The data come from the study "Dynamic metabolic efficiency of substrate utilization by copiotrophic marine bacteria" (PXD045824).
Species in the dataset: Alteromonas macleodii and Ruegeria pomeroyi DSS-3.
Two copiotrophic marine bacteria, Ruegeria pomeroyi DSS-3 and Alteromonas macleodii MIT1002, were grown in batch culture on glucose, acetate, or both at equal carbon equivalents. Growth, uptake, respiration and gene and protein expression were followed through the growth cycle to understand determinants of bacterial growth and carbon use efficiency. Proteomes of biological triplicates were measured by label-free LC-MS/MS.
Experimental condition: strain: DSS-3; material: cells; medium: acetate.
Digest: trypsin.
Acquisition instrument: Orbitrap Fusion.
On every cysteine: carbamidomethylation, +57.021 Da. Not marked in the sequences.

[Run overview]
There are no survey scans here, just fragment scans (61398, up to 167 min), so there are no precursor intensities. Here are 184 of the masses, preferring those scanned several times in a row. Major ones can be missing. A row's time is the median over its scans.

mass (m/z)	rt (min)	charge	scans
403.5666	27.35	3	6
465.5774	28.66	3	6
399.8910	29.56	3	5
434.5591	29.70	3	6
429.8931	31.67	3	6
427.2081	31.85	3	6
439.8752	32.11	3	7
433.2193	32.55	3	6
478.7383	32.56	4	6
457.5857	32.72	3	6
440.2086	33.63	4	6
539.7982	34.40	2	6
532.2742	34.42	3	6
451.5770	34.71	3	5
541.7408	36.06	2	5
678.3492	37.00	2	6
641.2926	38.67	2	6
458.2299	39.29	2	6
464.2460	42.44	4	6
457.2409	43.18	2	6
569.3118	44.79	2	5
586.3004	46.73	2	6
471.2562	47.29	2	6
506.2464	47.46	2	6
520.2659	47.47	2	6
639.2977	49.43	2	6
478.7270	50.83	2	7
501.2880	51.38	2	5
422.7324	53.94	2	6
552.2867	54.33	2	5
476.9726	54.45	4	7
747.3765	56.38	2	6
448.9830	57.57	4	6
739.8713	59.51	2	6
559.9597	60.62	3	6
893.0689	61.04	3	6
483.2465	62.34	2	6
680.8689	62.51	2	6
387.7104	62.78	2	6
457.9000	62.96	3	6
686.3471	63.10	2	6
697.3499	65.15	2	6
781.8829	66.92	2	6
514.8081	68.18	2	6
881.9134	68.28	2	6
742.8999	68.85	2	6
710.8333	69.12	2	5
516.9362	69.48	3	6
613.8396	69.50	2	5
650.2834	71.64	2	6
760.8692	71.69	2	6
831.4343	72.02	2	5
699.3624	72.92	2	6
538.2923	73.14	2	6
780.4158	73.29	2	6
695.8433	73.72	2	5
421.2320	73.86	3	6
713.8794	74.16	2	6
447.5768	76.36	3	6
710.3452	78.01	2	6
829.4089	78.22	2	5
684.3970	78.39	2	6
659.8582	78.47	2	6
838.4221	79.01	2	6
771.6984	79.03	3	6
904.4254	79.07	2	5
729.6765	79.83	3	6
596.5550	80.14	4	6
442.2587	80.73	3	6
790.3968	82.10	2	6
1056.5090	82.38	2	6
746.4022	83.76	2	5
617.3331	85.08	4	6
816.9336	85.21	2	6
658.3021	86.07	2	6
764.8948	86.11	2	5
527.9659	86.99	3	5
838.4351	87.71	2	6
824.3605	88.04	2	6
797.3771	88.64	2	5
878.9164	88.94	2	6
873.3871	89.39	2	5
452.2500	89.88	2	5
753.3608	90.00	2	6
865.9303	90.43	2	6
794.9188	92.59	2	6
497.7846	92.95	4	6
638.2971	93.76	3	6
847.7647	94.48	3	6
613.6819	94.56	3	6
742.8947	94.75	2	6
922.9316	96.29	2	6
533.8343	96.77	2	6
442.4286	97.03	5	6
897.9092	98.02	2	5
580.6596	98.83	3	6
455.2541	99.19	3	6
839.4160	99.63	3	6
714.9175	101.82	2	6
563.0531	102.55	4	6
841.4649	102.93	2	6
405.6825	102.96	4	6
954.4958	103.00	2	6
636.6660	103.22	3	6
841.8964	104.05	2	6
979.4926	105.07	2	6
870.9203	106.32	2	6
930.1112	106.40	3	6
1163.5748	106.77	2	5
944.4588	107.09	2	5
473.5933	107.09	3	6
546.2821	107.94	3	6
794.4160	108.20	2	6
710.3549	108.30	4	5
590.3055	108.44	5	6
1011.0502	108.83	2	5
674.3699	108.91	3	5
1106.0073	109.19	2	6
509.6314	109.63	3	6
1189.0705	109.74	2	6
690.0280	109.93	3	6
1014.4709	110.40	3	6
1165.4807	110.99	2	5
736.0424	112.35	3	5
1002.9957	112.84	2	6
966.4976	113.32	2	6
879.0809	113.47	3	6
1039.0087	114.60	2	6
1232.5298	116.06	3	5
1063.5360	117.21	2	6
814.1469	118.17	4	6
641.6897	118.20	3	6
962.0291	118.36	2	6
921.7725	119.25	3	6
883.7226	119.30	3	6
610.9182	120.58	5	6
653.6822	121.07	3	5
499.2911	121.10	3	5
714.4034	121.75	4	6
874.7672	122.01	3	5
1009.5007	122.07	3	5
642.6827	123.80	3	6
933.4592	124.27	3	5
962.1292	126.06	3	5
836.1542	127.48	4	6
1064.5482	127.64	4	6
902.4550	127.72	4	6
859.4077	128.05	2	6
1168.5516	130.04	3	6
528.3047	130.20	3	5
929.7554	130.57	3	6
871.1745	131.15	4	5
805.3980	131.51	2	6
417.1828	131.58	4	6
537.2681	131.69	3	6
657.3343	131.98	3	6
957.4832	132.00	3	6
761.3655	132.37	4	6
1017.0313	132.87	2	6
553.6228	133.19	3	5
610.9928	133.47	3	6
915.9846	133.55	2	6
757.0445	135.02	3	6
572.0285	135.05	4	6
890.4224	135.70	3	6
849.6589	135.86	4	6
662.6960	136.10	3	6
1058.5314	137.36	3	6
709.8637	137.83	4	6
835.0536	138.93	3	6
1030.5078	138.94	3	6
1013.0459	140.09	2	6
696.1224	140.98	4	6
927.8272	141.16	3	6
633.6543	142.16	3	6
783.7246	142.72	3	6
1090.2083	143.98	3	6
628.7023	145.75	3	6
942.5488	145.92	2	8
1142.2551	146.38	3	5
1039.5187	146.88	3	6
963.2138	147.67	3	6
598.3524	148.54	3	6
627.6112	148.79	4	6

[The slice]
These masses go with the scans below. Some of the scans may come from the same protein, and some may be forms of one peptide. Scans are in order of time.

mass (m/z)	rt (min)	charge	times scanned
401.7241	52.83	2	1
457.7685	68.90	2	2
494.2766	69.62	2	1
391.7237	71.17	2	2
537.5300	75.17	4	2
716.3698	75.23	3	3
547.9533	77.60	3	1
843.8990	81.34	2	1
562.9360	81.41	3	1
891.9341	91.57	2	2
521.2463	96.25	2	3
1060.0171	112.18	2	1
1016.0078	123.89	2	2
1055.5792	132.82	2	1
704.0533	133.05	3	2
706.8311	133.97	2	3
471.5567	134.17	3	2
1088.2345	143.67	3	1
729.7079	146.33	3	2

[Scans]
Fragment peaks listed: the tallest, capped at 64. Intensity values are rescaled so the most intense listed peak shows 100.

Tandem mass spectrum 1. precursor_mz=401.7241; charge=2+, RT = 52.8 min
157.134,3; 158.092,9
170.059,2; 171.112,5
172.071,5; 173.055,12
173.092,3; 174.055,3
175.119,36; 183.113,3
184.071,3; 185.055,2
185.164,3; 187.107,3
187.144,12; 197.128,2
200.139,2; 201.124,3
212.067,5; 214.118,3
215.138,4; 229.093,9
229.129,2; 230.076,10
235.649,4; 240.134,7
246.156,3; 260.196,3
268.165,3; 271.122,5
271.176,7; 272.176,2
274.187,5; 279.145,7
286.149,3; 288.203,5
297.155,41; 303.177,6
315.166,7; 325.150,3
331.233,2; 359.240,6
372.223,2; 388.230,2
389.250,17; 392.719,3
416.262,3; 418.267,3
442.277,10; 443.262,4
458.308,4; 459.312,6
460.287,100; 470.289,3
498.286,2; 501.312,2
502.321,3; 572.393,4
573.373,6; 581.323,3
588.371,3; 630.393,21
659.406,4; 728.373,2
Sequence: GDGIATLR, firm
From: Probable GTP-binding protein EngB (engB, Q5LW13)
Fragment annotation: 460.29 -> y4, 175.12 -> y1, 630.39 -> y6, 389.25 -> y3, 187.14 -> internal TL-CO, 173.06 -> b2, 230.08 -> b3, 442.28 -> y4-H2O, 158.09 -> y1-NH3, 271.18 -> y2-NH3, 573.37 -> y5, 288.20 -> y2, 212.07 -> b3-H2O, 171.11 -> internal GI, 215.14 -> internal TL, 443.26 -> y4-NH3, 173.09 -> internal AT, 392.72 -> parent-H2O²⁺, 325.15 -> b4-H2O, 372.22 -> y3-NH3, 197.13 -> internal TL-H2O

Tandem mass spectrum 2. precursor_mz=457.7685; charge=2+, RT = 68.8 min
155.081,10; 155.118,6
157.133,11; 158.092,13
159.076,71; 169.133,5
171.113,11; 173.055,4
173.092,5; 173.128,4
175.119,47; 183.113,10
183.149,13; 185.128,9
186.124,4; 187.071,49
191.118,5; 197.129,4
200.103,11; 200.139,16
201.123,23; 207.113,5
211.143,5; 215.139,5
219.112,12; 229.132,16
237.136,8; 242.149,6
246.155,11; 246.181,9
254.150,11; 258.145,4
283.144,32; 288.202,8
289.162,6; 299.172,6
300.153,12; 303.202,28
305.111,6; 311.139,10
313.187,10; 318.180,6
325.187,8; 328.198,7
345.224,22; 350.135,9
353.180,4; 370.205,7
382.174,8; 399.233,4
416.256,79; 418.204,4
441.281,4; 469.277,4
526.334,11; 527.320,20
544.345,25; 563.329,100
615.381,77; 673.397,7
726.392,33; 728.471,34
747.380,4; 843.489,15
Sequence: ADLAQLGVK, firm
From: Arginine--tRNA ligase (argS, Q5LQI6)
Fragment annotation: 615.38 -> y6, 159.08 -> a2, 187.07 -> b2, 728.47 -> y7, 303.20 -> y3, 544.35 -> y5, 527.32 -> y5-NH3, 843.49 -> y8, 300.15 -> b3, 313.19 -> internal LAQ, 246.18 -> y2, 370.21 -> internal AQLG, 299.17 -> internal QLG, 353.18 -> b4-H2O

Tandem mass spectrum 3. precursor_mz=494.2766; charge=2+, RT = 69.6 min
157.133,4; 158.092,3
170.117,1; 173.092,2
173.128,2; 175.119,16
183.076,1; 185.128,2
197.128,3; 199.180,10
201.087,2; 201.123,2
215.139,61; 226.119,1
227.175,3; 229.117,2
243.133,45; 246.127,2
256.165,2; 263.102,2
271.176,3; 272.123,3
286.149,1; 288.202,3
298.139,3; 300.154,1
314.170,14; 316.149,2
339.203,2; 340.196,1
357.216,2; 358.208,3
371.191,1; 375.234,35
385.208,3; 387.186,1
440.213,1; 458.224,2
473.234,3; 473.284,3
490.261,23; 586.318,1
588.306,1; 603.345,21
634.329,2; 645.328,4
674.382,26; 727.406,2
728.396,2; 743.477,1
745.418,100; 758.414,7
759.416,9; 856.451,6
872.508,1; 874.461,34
Sequence: IEAAIDSLR, firm
From: Arginine--tRNA ligase (argS, Q5LQI6)
Fragment annotation: 745.42 -> y7, 215.14 -> a2, 243.13 -> b2, 375.23 -> y3, 874.46 -> y8, 674.38 -> y6, 490.26 -> y4, 603.35 -> y5, 175.12 -> y1, 314.17 -> b3, 856.45 -> y8-H2O, 157.13 -> internal AI-CO, 272.12 -> internal EAA, 358.21 -> y3-NH3, 158.09 -> y1-NH3, 271.18 -> y2-NH3, 298.14 -> internal IDS-H2O, 385.21 -> b4, 473.23 -> y4-NH3, 288.20 -> y2, 185.13 -> internal AI, 728.40 -> y7-NH3, 201.12 -> internal SL, 173.13 -> internal SL-CO, 201.09 -> internal EA, 173.09 -> internal EA-CO, 316.15 -> internal IDS, 727.41 -> y7-H2O, 229.12 -> internal ID, 256.17 -> internal AAI, 300.15 -> internal AID, 586.32 -> y5-NH3, 371.19 -> internal AAID, 183.08 -> internal EA-H2O, 387.19 -> internal AIDS
Likely also present: LILGDAVQR, 2+, precursor 492.80. Ions: 227.18 -> b2, 473.28 -> y4, 588.31 -> y5, 645.33 -> y6, 758.41 -> y7

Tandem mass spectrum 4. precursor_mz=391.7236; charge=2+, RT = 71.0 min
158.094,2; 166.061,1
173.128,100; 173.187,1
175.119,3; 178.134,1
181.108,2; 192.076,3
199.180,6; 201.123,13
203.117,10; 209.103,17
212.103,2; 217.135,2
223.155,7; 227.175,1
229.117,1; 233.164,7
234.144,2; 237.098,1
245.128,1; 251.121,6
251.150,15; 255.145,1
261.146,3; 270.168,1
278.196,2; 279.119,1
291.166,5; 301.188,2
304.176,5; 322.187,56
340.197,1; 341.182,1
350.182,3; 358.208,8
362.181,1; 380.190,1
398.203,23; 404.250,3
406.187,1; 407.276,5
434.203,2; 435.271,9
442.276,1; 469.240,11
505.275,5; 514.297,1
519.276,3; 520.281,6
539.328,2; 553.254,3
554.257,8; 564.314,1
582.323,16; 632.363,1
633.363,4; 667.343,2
Sequence: SIIAHLE, firm
From: Probable GTP-binding protein EngB (engB, Q5LW13)
Fragment annotation: 173.13 -> a2, 322.19 -> internal IAH, 398.20 -> y3, 209.10 -> internal AH, 582.32 -> y5, 251.15 -> internal HL, 201.12 -> b2, 469.24 -> y4, 435.27 -> internal IIAH, 223.16 -> internal HL-CO, 199.18 -> internal II-CO, 261.15 -> y2, 181.11 -> internal AH-CO, 564.31 -> y5-H2O, 227.18 -> internal II, 380.19 -> y3-H2O
Likely also present: FLDIGSK, 2+, precursor 390.22. Ions: 234.14 -> y2, 291.17 -> y3, 404.25 -> y4, 519.28 -> y5, 632.36 -> y6

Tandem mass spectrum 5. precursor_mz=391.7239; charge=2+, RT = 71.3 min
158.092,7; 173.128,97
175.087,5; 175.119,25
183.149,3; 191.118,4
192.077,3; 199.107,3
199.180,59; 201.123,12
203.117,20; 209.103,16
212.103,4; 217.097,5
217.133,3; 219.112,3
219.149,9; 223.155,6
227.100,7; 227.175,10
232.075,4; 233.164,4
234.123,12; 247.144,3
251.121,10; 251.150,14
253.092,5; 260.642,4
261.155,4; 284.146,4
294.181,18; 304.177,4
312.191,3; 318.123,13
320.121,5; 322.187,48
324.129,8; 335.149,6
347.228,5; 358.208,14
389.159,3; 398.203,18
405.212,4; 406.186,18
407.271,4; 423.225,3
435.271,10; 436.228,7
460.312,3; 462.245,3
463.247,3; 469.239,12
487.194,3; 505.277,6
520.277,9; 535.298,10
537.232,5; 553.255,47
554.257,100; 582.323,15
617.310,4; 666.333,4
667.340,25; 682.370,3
The same precursor as scan 4 and at about the same time. Shared peaks include that scan's b2, y3, y4 and y5.
Sequence: SIIAHLE, good
From: Probable GTP-binding protein EngB (engB, Q5LW13)
Fragment annotation: 173.13 -> a2, 398.20 -> y3, 582.32 -> y5, 201.12 -> b2, 469.24 -> y4

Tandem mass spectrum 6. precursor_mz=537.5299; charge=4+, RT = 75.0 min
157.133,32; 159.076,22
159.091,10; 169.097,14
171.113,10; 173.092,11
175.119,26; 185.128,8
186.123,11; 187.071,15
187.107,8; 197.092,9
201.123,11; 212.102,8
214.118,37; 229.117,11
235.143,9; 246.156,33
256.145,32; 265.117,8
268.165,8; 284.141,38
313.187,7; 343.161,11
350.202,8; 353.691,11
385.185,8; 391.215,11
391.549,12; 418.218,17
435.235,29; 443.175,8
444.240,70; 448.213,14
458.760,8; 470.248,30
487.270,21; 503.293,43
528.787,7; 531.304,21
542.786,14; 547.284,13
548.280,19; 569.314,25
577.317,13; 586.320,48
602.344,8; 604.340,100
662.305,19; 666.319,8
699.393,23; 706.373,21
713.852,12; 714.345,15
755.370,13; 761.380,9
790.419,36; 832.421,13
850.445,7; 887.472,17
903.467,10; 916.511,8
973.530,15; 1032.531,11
Sequence: VNVEYVSANPTGPLHVGHTR, good
From: Arginine--tRNA ligase (argS, Q5LQI6)
Fragment annotation: 586.32 -> y11²⁺, 214.12 -> b2, 470.25 -> y4, 175.12 -> y1, 569.31 -> y5, 706.37 -> y6, 487.27 -> y9²⁺, 973.53 -> y9, 577.32 -> y11-H2O²⁺, 391.55 -> y11³⁺ 13C, 353.69 -> y6²⁺, 186.12 -> a2, 343.16 -> internal NVE, 391.22 -> y11³⁺, 197.09 -> b2-NH3, 916.51 -> y8, 458.76 -> y8²⁺, 268.17 -> internal GPL, 313.19 -> b3, 528.79 -> y10-H2O²⁺
Likely also present: ALGEAHSLAVDVSDAR, 3+, precursor 537.61. Ions: 185.13 -> b2, 246.16 -> y2, 448.21 -> y4, 547.28 -> y5, 662.31 -> y6, 666.32 -> b7, 761.38 -> y7, 850.45 -> b9, 1032.53 -> y10

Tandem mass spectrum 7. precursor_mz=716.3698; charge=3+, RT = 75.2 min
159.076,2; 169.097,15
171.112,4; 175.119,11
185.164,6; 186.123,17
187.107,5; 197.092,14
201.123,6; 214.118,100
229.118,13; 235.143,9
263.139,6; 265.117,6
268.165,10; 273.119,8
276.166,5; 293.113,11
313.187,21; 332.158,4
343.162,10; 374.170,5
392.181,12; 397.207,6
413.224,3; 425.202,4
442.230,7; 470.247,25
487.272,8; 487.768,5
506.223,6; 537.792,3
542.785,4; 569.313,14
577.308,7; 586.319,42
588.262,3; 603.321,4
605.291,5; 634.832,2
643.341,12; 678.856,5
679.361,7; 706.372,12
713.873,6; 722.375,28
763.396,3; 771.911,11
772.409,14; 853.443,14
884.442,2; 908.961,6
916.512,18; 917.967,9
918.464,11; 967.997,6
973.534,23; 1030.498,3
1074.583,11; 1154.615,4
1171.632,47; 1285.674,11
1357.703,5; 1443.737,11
Same neutral mass as scan 6, at another charge and at about the same time. The peaks in common include scan 6's y1, y4, y5, y6, y8, y9, y9²⁺ and y11²⁺.
Sequence: VNVEYVSANPTGPLHVGHTR, firm
From: Arginine--tRNA ligase (argS, Q5LQI6)
Fragment annotation: 214.12 -> b2, 1171.63 -> y11, 586.32 -> y11²⁺, 722.38 -> y14²⁺, 470.25 -> y4, 973.53 -> y9, 313.19 -> b3, 916.51 -> y8, 186.12 -> a2, 169.10 -> internal VS-H2O, 197.09 -> b2-NH3, 853.44 -> y16²⁺, 569.31 -> y5, 772.41 -> y15²⁺ 13C, 229.12 -> internal VE, 392.18 -> internal VEY, 706.37 -> y6, 643.34 -> y12²⁺, 175.12 -> y1, 771.91 -> y15²⁺, 918.46 -> y17²⁺ 13C, 1285.67 -> y12, 1443.74 -> y14, 1074.58 -> y10, 293.11 -> internal EY, 343.16 -> internal NVE, 268.17 -> internal GPL, 235.14 -> internal YV-CO, 917.97 -> y17²⁺, 273.12 -> internal SAN, 487.27 -> y9²⁺, 577.31 -> y11-H2O²⁺, 442.23 -> b4, 679.36 -> y13²⁺ 13C, 265.12 -> internal EY-CO, 908.96 -> y17-H2O²⁺, 201.12 -> internal VE-CO, 506.22 -> internal NVEY, 263.14 -> internal YV, 276.17 -> y2, 374.17 -> internal VEY-H2O, 678.86 -> y13²⁺, 605.29 -> b5, 187.11 -> internal VS, 425.20 -> b4-NH3, 603.32 -> internal PTGPLH, 1154.62 -> y11-NH3, 537.79 -> y10²⁺, 763.40 -> y15-NH3²⁺, 413.22 -> y3, 588.26 -> b5-NH3, 159.08 -> internal SA, 634.83 -> y12-NH3²⁺

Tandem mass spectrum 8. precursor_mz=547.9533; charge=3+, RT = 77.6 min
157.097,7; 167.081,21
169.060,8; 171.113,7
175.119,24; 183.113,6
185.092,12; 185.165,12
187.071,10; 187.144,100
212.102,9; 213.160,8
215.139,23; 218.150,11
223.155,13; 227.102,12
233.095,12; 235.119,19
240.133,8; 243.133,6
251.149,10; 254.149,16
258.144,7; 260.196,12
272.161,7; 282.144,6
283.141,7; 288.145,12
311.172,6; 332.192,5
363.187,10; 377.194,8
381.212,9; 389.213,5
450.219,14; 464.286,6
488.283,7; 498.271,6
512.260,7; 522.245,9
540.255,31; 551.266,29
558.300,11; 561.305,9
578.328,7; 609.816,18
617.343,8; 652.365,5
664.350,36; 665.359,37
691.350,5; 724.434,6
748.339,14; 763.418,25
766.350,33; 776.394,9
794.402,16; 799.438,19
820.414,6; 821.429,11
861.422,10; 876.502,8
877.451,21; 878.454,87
Sequence: HPAAYPEIVLTSSEK, firm
From: Probable GTP-binding protein EngB (engB, Q5LW13)
Fragment annotation: 664.35 -> y6, 766.35 -> b7, 540.26 -> b5, 551.27 -> y5, 763.42 -> y7, 235.12 -> b2, 450.22 -> y4, 748.34 -> b7-H2O, 288.15 -> b3-H2O, 821.43 -> parent²⁺, 861.42 -> b8-H2O, 363.19 -> y3, 522.25 -> b5-H2O, 876.50 -> y8, 377.19 -> b4, 240.13 -> internal PAA, 258.14 -> y2-H2O, 512.26 -> a5

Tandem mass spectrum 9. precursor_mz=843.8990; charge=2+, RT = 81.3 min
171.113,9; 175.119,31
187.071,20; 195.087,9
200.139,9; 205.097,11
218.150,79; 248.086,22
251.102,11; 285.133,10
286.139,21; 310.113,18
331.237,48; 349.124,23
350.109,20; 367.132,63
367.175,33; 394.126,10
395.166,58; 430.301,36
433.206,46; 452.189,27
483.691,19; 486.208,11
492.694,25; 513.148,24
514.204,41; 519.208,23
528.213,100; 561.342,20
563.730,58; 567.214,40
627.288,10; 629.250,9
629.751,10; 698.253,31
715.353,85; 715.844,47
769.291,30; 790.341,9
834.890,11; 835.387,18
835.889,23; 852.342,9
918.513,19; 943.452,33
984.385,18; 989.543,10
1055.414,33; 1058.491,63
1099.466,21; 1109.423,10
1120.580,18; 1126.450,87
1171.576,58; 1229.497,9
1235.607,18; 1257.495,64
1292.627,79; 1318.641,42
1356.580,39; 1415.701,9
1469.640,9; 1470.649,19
Sequence: DAAHGDMATNAAMVLAK, firm
From: Arginine--tRNA ligase (argS, Q5LQI6)
Fragment annotation: 528.21 -> b11²⁺, 1126.45 -> b12, 715.35 -> y14²⁺, 218.15 -> y2, 1292.63 -> y13, 1257.50 -> b13, 563.73 -> b12²⁺, 395.17 -> b4, 331.24 -> y3, 567.21 -> b6, 430.30 -> y4, 1055.41 -> b11, 698.25 -> b7, 769.29 -> b8, 452.19 -> b5, 492.69 -> b10²⁺, 835.89 -> parent-NH3²⁺ 13C, 519.21 -> b11-H2O²⁺, 187.07 -> b2, 561.34 -> y5, 918.51 -> y9, 483.69 -> b10-H2O²⁺, 984.39 -> b10, 1235.61 -> y12, 1120.58 -> y11, 310.11 -> internal HGD, 835.39 -> parent-NH3²⁺, 834.89 -> parent-H2O²⁺, 989.54 -> y10, 1109.42 -> b12-NH3, 629.75 -> b13²⁺ 13C, 629.25 -> b13²⁺, 200.14 -> y2-H2O, 1469.64 -> b15, 195.09 -> internal HG, 1229.50 -> a13

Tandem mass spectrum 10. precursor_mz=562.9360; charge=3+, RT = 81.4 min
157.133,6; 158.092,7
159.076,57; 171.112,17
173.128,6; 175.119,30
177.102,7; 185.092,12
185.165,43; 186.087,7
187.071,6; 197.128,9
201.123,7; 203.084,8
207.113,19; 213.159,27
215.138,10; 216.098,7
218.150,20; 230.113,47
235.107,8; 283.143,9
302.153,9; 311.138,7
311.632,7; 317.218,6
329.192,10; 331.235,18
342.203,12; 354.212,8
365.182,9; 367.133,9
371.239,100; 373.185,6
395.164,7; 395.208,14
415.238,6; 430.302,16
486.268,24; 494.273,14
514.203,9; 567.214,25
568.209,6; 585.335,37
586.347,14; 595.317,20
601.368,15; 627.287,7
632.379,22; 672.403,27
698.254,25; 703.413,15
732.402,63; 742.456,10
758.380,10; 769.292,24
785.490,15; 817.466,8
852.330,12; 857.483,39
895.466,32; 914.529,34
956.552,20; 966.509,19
The same neutral mass as scan 9, in a different charge state and at about the same time. Shared peaks include that scan's b2, b4, b6, b7, b8, y2, y3 and y4.
Sequence: DAAHGDMATNAAMVLAK, firm
From: Arginine--tRNA ligase (argS, Q5LQI6)
Fragment annotation: 159.08 -> a2, 230.11 -> a3, 698.25 -> b7, 567.21 -> b6, 769.29 -> b8, 486.27 -> y10-H2O²⁺, 632.38 -> y6, 218.15 -> y2, 331.24 -> y3, 430.30 -> y4, 703.41 -> y7, 852.33 -> b9-H2O, 302.15 -> internal AMV, 201.12 -> y2-NH3, 395.16 -> b4, 415.24 -> internal AMVL, 187.07 -> b2

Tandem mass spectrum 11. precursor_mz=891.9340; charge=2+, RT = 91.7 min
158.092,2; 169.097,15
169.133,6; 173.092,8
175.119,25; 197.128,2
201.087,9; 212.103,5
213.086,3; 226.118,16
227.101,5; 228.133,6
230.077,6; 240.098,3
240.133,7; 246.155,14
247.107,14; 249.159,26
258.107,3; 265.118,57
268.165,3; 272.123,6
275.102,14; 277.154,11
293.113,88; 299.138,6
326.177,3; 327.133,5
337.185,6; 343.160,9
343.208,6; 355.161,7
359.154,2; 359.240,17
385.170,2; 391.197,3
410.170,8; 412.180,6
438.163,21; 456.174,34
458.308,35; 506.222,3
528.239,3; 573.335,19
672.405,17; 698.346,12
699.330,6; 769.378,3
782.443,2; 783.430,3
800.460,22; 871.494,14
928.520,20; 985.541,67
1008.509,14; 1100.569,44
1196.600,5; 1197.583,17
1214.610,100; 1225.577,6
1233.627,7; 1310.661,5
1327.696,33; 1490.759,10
Sequence: EYYINDGGAQVDVLAR, firm
From: Arginine--tRNA ligase (argS, Q5LQI6)
Fragment annotation: 1214.61 -> y12, 293.11 -> b2, 985.54 -> y10, 265.12 -> a2, 1100.57 -> y11, 458.31 -> y4, 456.17 -> b3, 1327.70 -> y13, 249.16 -> internal YI-CO, 175.12 -> y1, 800.46 -> y7, 438.16 -> b3-H2O, 928.52 -> y9, 573.34 -> y5, 359.24 -> y3, 672.41 -> y6, 1197.58 -> y12-NH3, 246.16 -> y2, 871.49 -> y8, 275.10 -> b2-H2O, 277.15 -> internal YI, 1490.76 -> y14, 343.16 -> internal IND, 230.08 -> internal ND, 299.14 -> internal YY-CO, 228.13 -> internal IN, 1196.60 -> y12-H2O, 327.13 -> internal YY, 1310.66 -> y13-NH3, 783.43 -> y7-NH3, 506.22 -> internal YIND, 391.20 -> internal YIN, 782.44 -> y7-H2O, 158.09 -> y1-NH3

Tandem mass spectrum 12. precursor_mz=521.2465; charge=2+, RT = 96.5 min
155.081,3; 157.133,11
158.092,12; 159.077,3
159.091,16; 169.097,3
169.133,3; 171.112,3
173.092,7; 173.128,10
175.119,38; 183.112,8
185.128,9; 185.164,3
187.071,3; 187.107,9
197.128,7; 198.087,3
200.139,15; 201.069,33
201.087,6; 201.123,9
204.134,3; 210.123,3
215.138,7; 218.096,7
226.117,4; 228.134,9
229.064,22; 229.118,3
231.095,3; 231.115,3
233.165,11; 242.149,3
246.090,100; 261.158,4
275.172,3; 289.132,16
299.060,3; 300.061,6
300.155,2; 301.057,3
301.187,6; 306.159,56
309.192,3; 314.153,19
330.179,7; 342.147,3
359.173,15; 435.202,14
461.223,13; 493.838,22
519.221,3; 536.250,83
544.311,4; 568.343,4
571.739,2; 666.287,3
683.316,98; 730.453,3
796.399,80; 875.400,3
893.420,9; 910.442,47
Sequence: MNLFTEMR, firm
From: Arginine--tRNA ligase (argS, Q5LQI6)
Fragment annotation: 246.09 -> b2, 683.32 -> y5, 536.25 -> y4, 796.40 -> y6, 306.16 -> y2, 910.44 -> y7, 175.12 -> y1, 229.06 -> b2-NH3, 289.13 -> y2-NH3, 359.17 -> b3, 200.14 -> internal NL-CO, 435.20 -> y3, 158.09 -> y1-NH3, 233.17 -> internal LF-CO, 228.13 -> internal NL, 893.42 -> y7-NH3, 218.10 -> a2, 261.16 -> internal LF, 519.22 -> y4-NH3, 342.15 -> b3-NH3, 231.10 -> internal TE, 666.29 -> y5-NH3

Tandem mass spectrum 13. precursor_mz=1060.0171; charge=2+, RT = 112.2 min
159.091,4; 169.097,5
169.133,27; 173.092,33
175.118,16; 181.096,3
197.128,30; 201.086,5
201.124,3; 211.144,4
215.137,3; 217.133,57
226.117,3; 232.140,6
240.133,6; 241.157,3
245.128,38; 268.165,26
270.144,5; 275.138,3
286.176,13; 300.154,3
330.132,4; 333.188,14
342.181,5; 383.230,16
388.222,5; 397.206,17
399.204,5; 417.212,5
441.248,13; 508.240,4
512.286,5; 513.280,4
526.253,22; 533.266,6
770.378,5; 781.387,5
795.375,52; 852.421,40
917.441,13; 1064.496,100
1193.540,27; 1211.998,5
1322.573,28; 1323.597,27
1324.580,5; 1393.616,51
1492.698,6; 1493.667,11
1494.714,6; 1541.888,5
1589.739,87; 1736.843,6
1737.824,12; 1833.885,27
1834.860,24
Sequence: TALPFPVAEEPDAFTAETGR, firm
From: Probable GTP-binding protein EngB (engB, Q5LW13)
Fragment annotation: 1064.50 -> y10, 1589.74 -> y15, 217.13 -> internal PF-CO, 795.38 -> y15²⁺, 1393.62 -> y13, 852.42 -> y8, 245.13 -> internal PF, 173.09 -> b2, 197.13 -> internal PV, 1322.57 -> y12, 1193.54 -> y11, 169.13 -> internal PV-CO, 1833.89 -> y17, 268.17 -> b3-H2O, 526.25 -> internal PVAEE, 397.21 -> internal PVAE, 383.23 -> b4, 175.12 -> y1, 333.19 -> y3, 441.25 -> internal PFPV, 917.44 -> y17²⁺, 286.18 -> b3, 533.27 -> y5, 1492.70 -> y14, 232.14 -> y2, 781.39 -> y7, 201.09 -> internal AE, 342.18 -> internal PFP, 512.29 -> b5-H2O, 211.14 -> internal LP, 330.13 -> internal AEE, 300.15 -> internal VAE

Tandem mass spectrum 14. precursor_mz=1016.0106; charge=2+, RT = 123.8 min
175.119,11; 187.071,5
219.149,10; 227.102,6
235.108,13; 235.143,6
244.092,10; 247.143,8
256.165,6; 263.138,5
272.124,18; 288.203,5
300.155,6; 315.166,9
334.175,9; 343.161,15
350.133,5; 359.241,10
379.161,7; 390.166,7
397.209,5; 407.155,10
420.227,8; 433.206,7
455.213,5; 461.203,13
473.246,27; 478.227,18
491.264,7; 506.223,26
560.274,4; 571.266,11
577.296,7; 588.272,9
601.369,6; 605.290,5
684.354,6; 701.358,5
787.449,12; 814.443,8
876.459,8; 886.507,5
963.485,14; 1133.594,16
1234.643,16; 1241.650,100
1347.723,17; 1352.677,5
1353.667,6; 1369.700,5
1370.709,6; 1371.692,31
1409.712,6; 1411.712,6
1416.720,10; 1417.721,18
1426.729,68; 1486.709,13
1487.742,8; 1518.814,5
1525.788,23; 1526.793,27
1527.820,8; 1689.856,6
Sequence: VGDAYVGQPEEVWLEAIR, firm
From: Arginine--tRNA ligase (argS, Q5LQI6)
Fragment annotation: 1241.65 -> y10, 1426.73 -> y12, 1526.79 -> y13 13C, 506.22 -> b5, 1525.79 -> y13, 272.12 -> b3, 478.23 -> a5, 343.16 -> b4, 235.11 -> internal AY, 787.45 -> y6, 175.12 -> y1, 359.24 -> y3, 244.09 -> internal GDA, 407.16 -> internal GDAY, 334.18 -> internal AYV, 315.17 -> a4, 577.30 -> a6, 235.14 -> internal YV-CO, 1370.71 -> y11 13C, 601.37 -> y5, 227.10 -> internal PE, 1409.71 -> y12-NH3, 263.14 -> internal YV, 886.51 -> y7, 350.13 -> internal DAY, 455.21 -> internal PEEV, 605.29 -> b6, 187.07 -> internal DA, 1369.70 -> y11, 288.20 -> y2, 1352.68 -> y11-NH3
Likely also present: LAAEEGILTGISGGASLAAAMK, 2+, precursor 1016.04. Ions: 256.17 -> b3, 420.23 -> y4, 491.26 -> y5, 684.35 -> b7, 876.46 -> y10, 963.49 -> y11, 1133.59 -> y13, 1234.64 -> y14, 1347.72 -> y15

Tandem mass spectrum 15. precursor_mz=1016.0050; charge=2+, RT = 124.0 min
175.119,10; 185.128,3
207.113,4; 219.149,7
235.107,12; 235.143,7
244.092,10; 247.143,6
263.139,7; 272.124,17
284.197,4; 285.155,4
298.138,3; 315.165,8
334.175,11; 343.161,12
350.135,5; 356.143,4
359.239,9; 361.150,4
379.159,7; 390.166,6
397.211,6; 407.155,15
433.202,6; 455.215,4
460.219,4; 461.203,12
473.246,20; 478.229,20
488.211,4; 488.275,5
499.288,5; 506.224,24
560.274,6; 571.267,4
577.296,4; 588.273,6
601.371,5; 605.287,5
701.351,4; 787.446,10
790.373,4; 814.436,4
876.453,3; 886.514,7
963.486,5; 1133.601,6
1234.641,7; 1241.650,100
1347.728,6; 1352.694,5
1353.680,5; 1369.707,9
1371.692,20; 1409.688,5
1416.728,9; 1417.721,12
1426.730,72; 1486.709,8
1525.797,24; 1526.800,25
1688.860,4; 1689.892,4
Same precursor as scan 14 and at about the same time. The peaks in common include that scan's y3, y5, y6, y7, y10, y11, y12 and y13.
Sequence: VGDAYVGQPEEVWLEAIR, good
From: Arginine--tRNA ligase (argS, Q5LQI6)
Fragment annotation: 1241.65 -> y10, 1426.73 -> y12, 1526.80 -> y13 13C, 1525.80 -> y13, 506.22 -> b5, 478.23 -> a5, 272.12 -> b3, 407.16 -> internal GDAY, 343.16 -> b4, 235.11 -> internal AY, 334.18 -> internal AYV, 175.12 -> y1, 244.09 -> internal GDA, 787.45 -> y6, 359.24 -> y3, 1369.71 -> y11, 315.17 -> a4, 886.51 -> y7, 235.14 -> internal YV-CO, 263.14 -> internal YV, 601.37 -> y5, 605.29 -> b6, 1352.69 -> y11-NH3, 350.14 -> internal DAY, 488.21 -> b5-H2O, 1688.86 -> y14, 577.30 -> a6, 285.16 -> internal VGQ, 207.11 -> internal AY-CO, 790.37 -> b8, 356.14 -> internal PEE, 455.22 -> internal PEEV, 185.13 -> internal AI

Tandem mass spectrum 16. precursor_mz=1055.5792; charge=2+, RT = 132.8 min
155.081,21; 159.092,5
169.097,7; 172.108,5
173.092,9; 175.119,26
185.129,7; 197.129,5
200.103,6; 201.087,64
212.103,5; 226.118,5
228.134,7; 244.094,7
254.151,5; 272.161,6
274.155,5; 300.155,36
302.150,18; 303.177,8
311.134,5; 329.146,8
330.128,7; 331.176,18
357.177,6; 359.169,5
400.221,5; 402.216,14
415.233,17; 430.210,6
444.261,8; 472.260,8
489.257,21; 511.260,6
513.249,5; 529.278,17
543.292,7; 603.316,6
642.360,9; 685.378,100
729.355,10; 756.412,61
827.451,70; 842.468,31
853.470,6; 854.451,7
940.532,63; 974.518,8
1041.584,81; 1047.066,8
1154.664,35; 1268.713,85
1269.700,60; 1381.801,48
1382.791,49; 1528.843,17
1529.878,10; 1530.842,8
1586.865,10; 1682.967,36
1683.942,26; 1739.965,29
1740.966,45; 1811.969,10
Sequence: AEVAGPGFLNLTLAAPVWQR, firm
From: Arginine--tRNA ligase (argS, Q5LQI6)
Fragment annotation: 685.38 -> y5, 1268.71 -> y11, 1041.58 -> y9, 827.45 -> y7, 201.09 -> b2, 940.53 -> y8, 756.41 -> y6, 1381.80 -> y12, 1740.97 -> y16 13C, 300.16 -> b3, 1154.66 -> y10, 1739.97 -> y16, 175.12 -> y1, 489.26 -> y3, 155.08 -> internal GP, 302.15 -> internal PGF, 529.28 -> internal PGFLN, 415.23 -> internal PGFL, 1528.84 -> y13, 729.36 -> b8, 173.09 -> a2, 642.36 -> internal PGFLNL, 303.18 -> y2, 1047.07 -> parent-NH3²⁺, 169.10 -> internal AP, 228.13 -> internal LN, 185.13 -> internal LA, 357.18 -> internal EVAG, 272.16 -> a3, 226.12 -> internal AGP, 212.10 -> internal GPG, 197.13 -> internal PV, 359.17 -> internal GPGF, 159.09 -> immonium W

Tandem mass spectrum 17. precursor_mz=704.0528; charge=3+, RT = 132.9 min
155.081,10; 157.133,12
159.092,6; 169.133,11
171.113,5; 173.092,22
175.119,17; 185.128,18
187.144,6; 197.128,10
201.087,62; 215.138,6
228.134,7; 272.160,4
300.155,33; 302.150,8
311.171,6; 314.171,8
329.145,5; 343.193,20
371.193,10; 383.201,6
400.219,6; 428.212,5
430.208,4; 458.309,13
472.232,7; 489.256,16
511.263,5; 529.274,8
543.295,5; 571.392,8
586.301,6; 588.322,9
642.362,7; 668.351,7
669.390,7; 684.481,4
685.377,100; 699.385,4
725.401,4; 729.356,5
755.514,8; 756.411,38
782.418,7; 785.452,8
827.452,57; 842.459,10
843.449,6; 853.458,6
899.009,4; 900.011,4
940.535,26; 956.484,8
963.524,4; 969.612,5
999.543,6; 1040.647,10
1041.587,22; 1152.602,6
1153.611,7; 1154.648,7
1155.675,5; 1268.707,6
The same neutral mass as scan 16, in a different charge state and at about the same time. Shared peaks include that scan's y1, y3, y5, y6, y7, y8, y9 and y11.
Sequence: AEVAGPGFLNLTLAAPVWQR, firm
From: Arginine--tRNA ligase (argS, Q5LQI6)
Fragment annotation: 685.38 -> y5, 201.09 -> b2, 827.45 -> y7, 756.41 -> y6, 300.16 -> b3, 940.54 -> y8, 173.09 -> a2, 1041.59 -> y9, 343.19 -> y5²⁺, 175.12 -> y1, 489.26 -> y3, 169.13 -> internal PV-CO, 371.19 -> b4, 197.13 -> internal PV, 155.08 -> internal GP, 588.32 -> y4, 529.27 -> internal PGFLN, 302.15 -> internal PGF, 956.48 -> b10, 642.36 -> internal PGFLNL, 472.23 -> y3-NH3, 228.13 -> internal LN, 1153.61 -> b12-H2O 13C, 668.35 -> y5-NH3, 1152.60 -> b12-H2O, 215.14 -> internal LT, 187.14 -> internal LT-CO, 1268.71 -> y11, 400.22 -> a5, 159.09 -> immonium W, 729.36 -> b8, 511.26 -> internal PVWQ, 171.11 -> internal VA, 428.21 -> b5, 272.16 -> a3
Likely also present: LAELDAEAEKADVAILGLIR, 3+, precursor 704.06. Ions: 185.13 -> b2, 314.17 -> b3, 458.31 -> y4, 571.39 -> y5, 755.51 -> y7, 969.61 -> y9, 1040.65 -> y10

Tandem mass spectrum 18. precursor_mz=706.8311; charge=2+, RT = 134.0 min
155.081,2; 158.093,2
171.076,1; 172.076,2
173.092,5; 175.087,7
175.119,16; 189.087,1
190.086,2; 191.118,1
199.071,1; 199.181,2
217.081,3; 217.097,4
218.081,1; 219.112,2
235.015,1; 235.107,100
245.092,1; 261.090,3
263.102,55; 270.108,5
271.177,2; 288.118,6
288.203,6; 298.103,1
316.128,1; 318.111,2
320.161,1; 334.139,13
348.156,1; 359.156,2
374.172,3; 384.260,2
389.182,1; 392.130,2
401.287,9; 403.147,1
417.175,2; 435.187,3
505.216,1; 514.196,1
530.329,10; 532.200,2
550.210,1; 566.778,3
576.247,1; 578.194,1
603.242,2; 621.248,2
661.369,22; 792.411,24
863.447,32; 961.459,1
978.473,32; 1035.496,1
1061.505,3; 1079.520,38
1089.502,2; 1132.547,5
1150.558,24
Sequence: DFATDAMMELIR, firm
From: Arginine--tRNA ligase (argS, Q5LQI6)
Fragment annotation: 235.11 -> a2, 263.10 -> b2, 1079.52 -> y9, 978.47 -> y8, 863.45 -> y7, 1150.56 -> y10, 792.41 -> y6, 661.37 -> y5, 175.12 -> y1, 334.14 -> b3, 530.33 -> y4, 401.29 -> y3, 288.12 -> internal ATD, 288.20 -> y2, 173.09 -> internal AT, 270.11 -> internal ATD-H2O, 1132.55 -> y10-H2O, 435.19 -> b4, 566.78 -> y10-H2O²⁺, 261.09 -> internal ME, 217.08 -> internal TD, 1061.51 -> y9-H2O, 374.17 -> internal MEL, 359.16 -> internal ATDA, 417.18 -> b4-H2O, 219.11 -> internal FA, 271.18 -> y2-NH3, 532.20 -> b5-H2O, 155.08 -> internal AT-H2O, 392.13 -> internal MME, 318.11 -> internal DAM, 603.24 -> b6-H2O, 384.26 -> y3-NH3, 621.25 -> b6, 158.09 -> y1-NH3, 316.13 -> b3-H2O, 191.12 -> internal FA-CO, 550.21 -> b5, 505.22 -> internal MMEL, 199.07 -> internal TD-H2O, 320.16 -> internal FAT, 245.09 -> b2-H2O, 189.09 -> internal TD-CO

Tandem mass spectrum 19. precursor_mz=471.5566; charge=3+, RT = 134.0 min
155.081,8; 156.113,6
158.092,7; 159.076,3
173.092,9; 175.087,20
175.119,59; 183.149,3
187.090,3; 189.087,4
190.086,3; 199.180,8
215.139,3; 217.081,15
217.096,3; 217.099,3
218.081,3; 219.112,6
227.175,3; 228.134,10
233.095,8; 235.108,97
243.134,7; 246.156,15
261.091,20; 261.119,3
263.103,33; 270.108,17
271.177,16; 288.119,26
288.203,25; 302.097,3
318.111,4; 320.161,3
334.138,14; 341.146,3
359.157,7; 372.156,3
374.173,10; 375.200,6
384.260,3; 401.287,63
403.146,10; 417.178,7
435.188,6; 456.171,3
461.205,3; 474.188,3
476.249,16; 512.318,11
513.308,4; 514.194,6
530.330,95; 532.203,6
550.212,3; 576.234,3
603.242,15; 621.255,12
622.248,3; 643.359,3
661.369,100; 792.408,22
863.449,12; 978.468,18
The same neutral mass as scan 18, in a different charge state and at about the same time. Recurring here: scan 18's y1, y2, y3, y4, y5, y6, y7 and y8.
Sequence: DFATDAMMELIR, firm
From: Arginine--tRNA ligase (argS, Q5LQI6)
Fragment annotation: 661.37 -> y5, 235.11 -> a2, 530.33 -> y4, 401.29 -> y3, 175.12 -> y1, 263.10 -> b2, 288.12 -> internal ATD, 288.20 -> y2, 792.41 -> y6, 261.09 -> internal ME, 978.47 -> y8, 270.11 -> internal ATD-H2O, 271.18 -> y2-NH3, 217.08 -> internal TD, 603.24 -> b6-H2O, 334.14 -> b3, 621.26 -> b6, 863.45 -> y7, 512.32 -> y4-H2O, 374.17 -> internal MEL, 173.09 -> internal AT, 233.10 -> internal ME-CO, 199.18 -> internal LI-CO, 155.08 -> internal AT-H2O, 417.18 -> b4-H2O, 359.16 -> internal ATDA, 158.09 -> y1-NH3, 243.13 -> internal EL, 435.19 -> b4, 219.11 -> internal FA, 532.20 -> b5-H2O, 318.11 -> internal DAM, 513.31 -> y4-NH3, 189.09 -> internal TD-CO, 550.21 -> b5, 227.18 -> internal LI, 643.36 -> y5-H2O, 384.26 -> y3-NH3, 320.16 -> internal FAT, 215.14 -> internal EL-CO

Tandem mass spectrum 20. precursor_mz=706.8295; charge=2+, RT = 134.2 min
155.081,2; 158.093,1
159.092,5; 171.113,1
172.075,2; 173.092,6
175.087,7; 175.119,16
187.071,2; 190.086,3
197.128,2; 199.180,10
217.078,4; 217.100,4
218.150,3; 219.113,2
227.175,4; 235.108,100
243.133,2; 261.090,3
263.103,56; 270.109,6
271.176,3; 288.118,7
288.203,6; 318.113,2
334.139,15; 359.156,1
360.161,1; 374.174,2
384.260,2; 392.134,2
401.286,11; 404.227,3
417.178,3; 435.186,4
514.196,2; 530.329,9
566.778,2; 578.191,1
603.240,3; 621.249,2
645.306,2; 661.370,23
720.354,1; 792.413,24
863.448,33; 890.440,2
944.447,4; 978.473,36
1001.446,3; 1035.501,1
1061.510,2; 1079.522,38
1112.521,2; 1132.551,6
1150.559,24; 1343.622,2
The same precursor as scan 18 and at about the same time. The peaks in common include that scan's y3, y4, y5, y6, y7, y8, y9 and y10.
Sequence: DFATDAMMELIR, firm
From: Arginine--tRNA ligase (argS, Q5LQI6)
Fragment annotation: 235.11 -> a2, 263.10 -> b2, 1079.52 -> y9, 978.47 -> y8, 863.45 -> y7, 1150.56 -> y10, 792.41 -> y6, 661.37 -> y5, 175.12 -> y1, 334.14 -> b3, 401.29 -> y3, 199.18 -> internal LI-CO, 530.33 -> y4, 288.12 -> internal ATD, 270.11 -> internal ATD-H2O, 173.09 -> internal AT, 288.20 -> y2, 1132.55 -> y10-H2O, 435.19 -> b4, 227.18 -> internal LI, 417.18 -> b4-H2O, 261.09 -> internal ME, 271.18 -> y2-NH3, 603.24 -> b6-H2O, 374.17 -> internal MEL, 392.13 -> internal MME, 566.78 -> y10-H2O²⁺, 1061.51 -> y9-H2O, 219.11 -> internal FA, 318.11 -> internal DAM, 155.08 -> internal AT-H2O, 187.07 -> internal DA, 621.25 -> b6, 384.26 -> y3-NH3, 243.13 -> internal EL, 158.09 -> y1-NH3, 359.16 -> internal ATDA

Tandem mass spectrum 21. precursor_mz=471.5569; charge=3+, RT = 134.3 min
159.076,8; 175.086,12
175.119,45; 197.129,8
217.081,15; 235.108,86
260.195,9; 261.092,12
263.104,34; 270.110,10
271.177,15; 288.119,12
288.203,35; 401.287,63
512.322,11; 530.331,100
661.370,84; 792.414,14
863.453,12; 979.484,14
The same precursor as scan 19 and at about the same time. Shared peaks include scan 19's b2, y1, y2, y3, y4, y5, y6 and y7.
Sequence: DFATDAMMELIR, firm
From: Arginine--tRNA ligase (argS, Q5LQI6)
Fragment annotation: 530.33 -> y4, 235.11 -> a2, 661.37 -> y5, 401.29 -> y3, 175.12 -> y1, 288.20 -> y2, 263.10 -> b2, 217.08 -> internal TD, 271.18 -> y2-NH3, 792.41 -> y6, 863.45 -> y7, 261.09 -> internal ME, 288.12 -> internal ATD, 512.32 -> y4-H2O, 270.11 -> internal ATD-H2O

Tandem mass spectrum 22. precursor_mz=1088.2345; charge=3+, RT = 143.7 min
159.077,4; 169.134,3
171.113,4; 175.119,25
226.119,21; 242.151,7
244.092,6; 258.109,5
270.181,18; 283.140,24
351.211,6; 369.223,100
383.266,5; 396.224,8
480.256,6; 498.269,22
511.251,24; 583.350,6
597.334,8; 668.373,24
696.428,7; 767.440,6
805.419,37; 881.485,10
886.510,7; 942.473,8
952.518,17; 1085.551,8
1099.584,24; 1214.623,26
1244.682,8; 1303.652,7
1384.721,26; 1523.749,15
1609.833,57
Sequence: GLVLEALEQMQAEGALPQGLDFANVAVEPPR, firm
From: Arginine--tRNA ligase (argS, Q5LQI6)
Fragment annotation: 369.22 -> y3, 1609.83 -> y15, 805.42 -> y15²⁺, 1384.72 -> y13, 1214.62 -> y11, 175.12 -> y1, 1099.58 -> y10, 511.25 -> internal PQGLD, 668.37 -> y6, 283.14 -> internal PQG, 498.27 -> y4, 226.12 -> internal PQ, 270.18 -> b3, 952.52 -> y9, 1523.75 -> b15-NH3, 881.49 -> y8, 396.22 -> internal LPQG, 597.33 -> y5, 242.15 -> internal GAL, 696.43 -> b7, 767.44 -> y7, 583.35 -> b6, 351.21 -> y3-H2O, 480.26 -> y4-H2O, 258.11 -> internal EQ, 383.27 -> b4, 171.11 -> b2

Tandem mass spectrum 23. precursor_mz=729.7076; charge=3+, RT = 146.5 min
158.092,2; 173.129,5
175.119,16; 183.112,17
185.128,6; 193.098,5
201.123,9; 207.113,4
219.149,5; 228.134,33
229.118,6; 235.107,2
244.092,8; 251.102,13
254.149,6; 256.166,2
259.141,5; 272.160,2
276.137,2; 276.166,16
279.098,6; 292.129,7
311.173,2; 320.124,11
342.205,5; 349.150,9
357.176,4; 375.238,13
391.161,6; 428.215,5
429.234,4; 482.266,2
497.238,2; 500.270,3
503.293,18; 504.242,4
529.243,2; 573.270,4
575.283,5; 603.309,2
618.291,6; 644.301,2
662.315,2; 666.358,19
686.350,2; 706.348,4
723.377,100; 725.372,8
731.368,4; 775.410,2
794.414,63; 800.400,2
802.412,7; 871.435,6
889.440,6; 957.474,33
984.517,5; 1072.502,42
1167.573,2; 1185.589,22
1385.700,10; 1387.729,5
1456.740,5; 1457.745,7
Sequence: GAVFGDALASLLDYAGYQVTR, firm
From: Arginine--tRNA ligase (argS, Q5LQI6)
Fragment annotation: 723.38 -> y6, 794.41 -> y7, 1072.50 -> y9, 228.13 -> b3, 957.47 -> y8, 1185.59 -> y10, 666.36 -> y5, 503.29 -> y4, 183.11 -> internal SL-H2O, 175.12 -> y1, 276.17 -> y2, 375.24 -> y3, 251.10 -> internal DY-CO, 320.12 -> internal FGD, 1385.70 -> y12, 349.15 -> internal GYQ, 201.12 -> internal SL, 244.09 -> internal GDA, 802.41 -> b9, 1457.75 -> y13 13C, 292.13 -> internal YQ, 871.44 -> b10-H2O, 889.44 -> b10, 391.16 -> internal FGDA, 618.29 -> b7, 185.13 -> internal AL, 254.15 -> internal LAS-H2O, 229.12 -> internal LD, 279.10 -> internal DY, 1456.74 -> y13, 173.13 -> internal SL-CO, 984.52 -> b11-H2O, 342.21 -> internal LLD, 259.14 -> y2-NH3, 429.23 -> internal SLLD, 731.37 -> b8, 357.18 -> internal GDAL, 207.11 -> internal YA-CO, 706.35 -> y6-NH3, 272.16 -> internal LAS, 235.11 -> internal YA, 1167.57 -> y10-H2O, 529.24 -> b6-H2O, 158.09 -> y1-NH3, 256.17 -> internal ALA

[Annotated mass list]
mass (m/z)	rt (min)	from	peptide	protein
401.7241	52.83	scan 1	GDGIATLR	engB
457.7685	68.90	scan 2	ADLAQLGVK	argS
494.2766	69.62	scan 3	IEAAIDSLR	argS
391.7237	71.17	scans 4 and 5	SIIAHLE	engB
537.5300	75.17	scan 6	VNVEYVSANPTGPLHVGHTR	argS
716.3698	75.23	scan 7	VNVEYVSANPTGPLHVGHTR	argS
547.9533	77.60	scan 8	HPAAYPEIVLTSSEK	engB
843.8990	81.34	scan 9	DAAHGDMATNAAMVLAK	argS
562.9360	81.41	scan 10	DAAHGDMATNAAMVLAK	argS
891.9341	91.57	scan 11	EYYINDGGAQVDVLAR	argS
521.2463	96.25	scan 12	MNLFTEMR	argS
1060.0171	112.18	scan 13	TALPFPVAEEPDAFTAETGR	engB
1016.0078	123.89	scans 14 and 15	VGDAYVGQPEEVWLEAIR	argS
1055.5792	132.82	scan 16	AEVAGPGFLNLTLAAPVWQR	argS
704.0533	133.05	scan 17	AEVAGPGFLNLTLAAPVWQR	argS
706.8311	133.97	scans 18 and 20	DFATDAMMELIR	argS
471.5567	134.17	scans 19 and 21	DFATDAMMELIR	argS
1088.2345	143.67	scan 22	GLVLEALEQMQAEGALPQGLDFANVAVEPPR	argS
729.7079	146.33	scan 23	GAVFGDALASLLDYAGYQVTR	argS

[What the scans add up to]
- Scans 1, 4, 5, 8 and 13: 4 peptides of Probable GTP-binding protein EngB (engB, Q5LW13). These scans cover residues 2-21 and 188-217 of its 217 residues.
- Scans 2, 3, 6, 7, 9, 10, 11, 12, 14, 15, 16, 17, 18, 19, 20, 21, 22 and 23: 11 peptides of Arginine--tRNA ligase (argS, Q5LQI6). These scans cover residues 1-56, 82-101, 124-180, 217-255 and 271-279 of its 581 residues.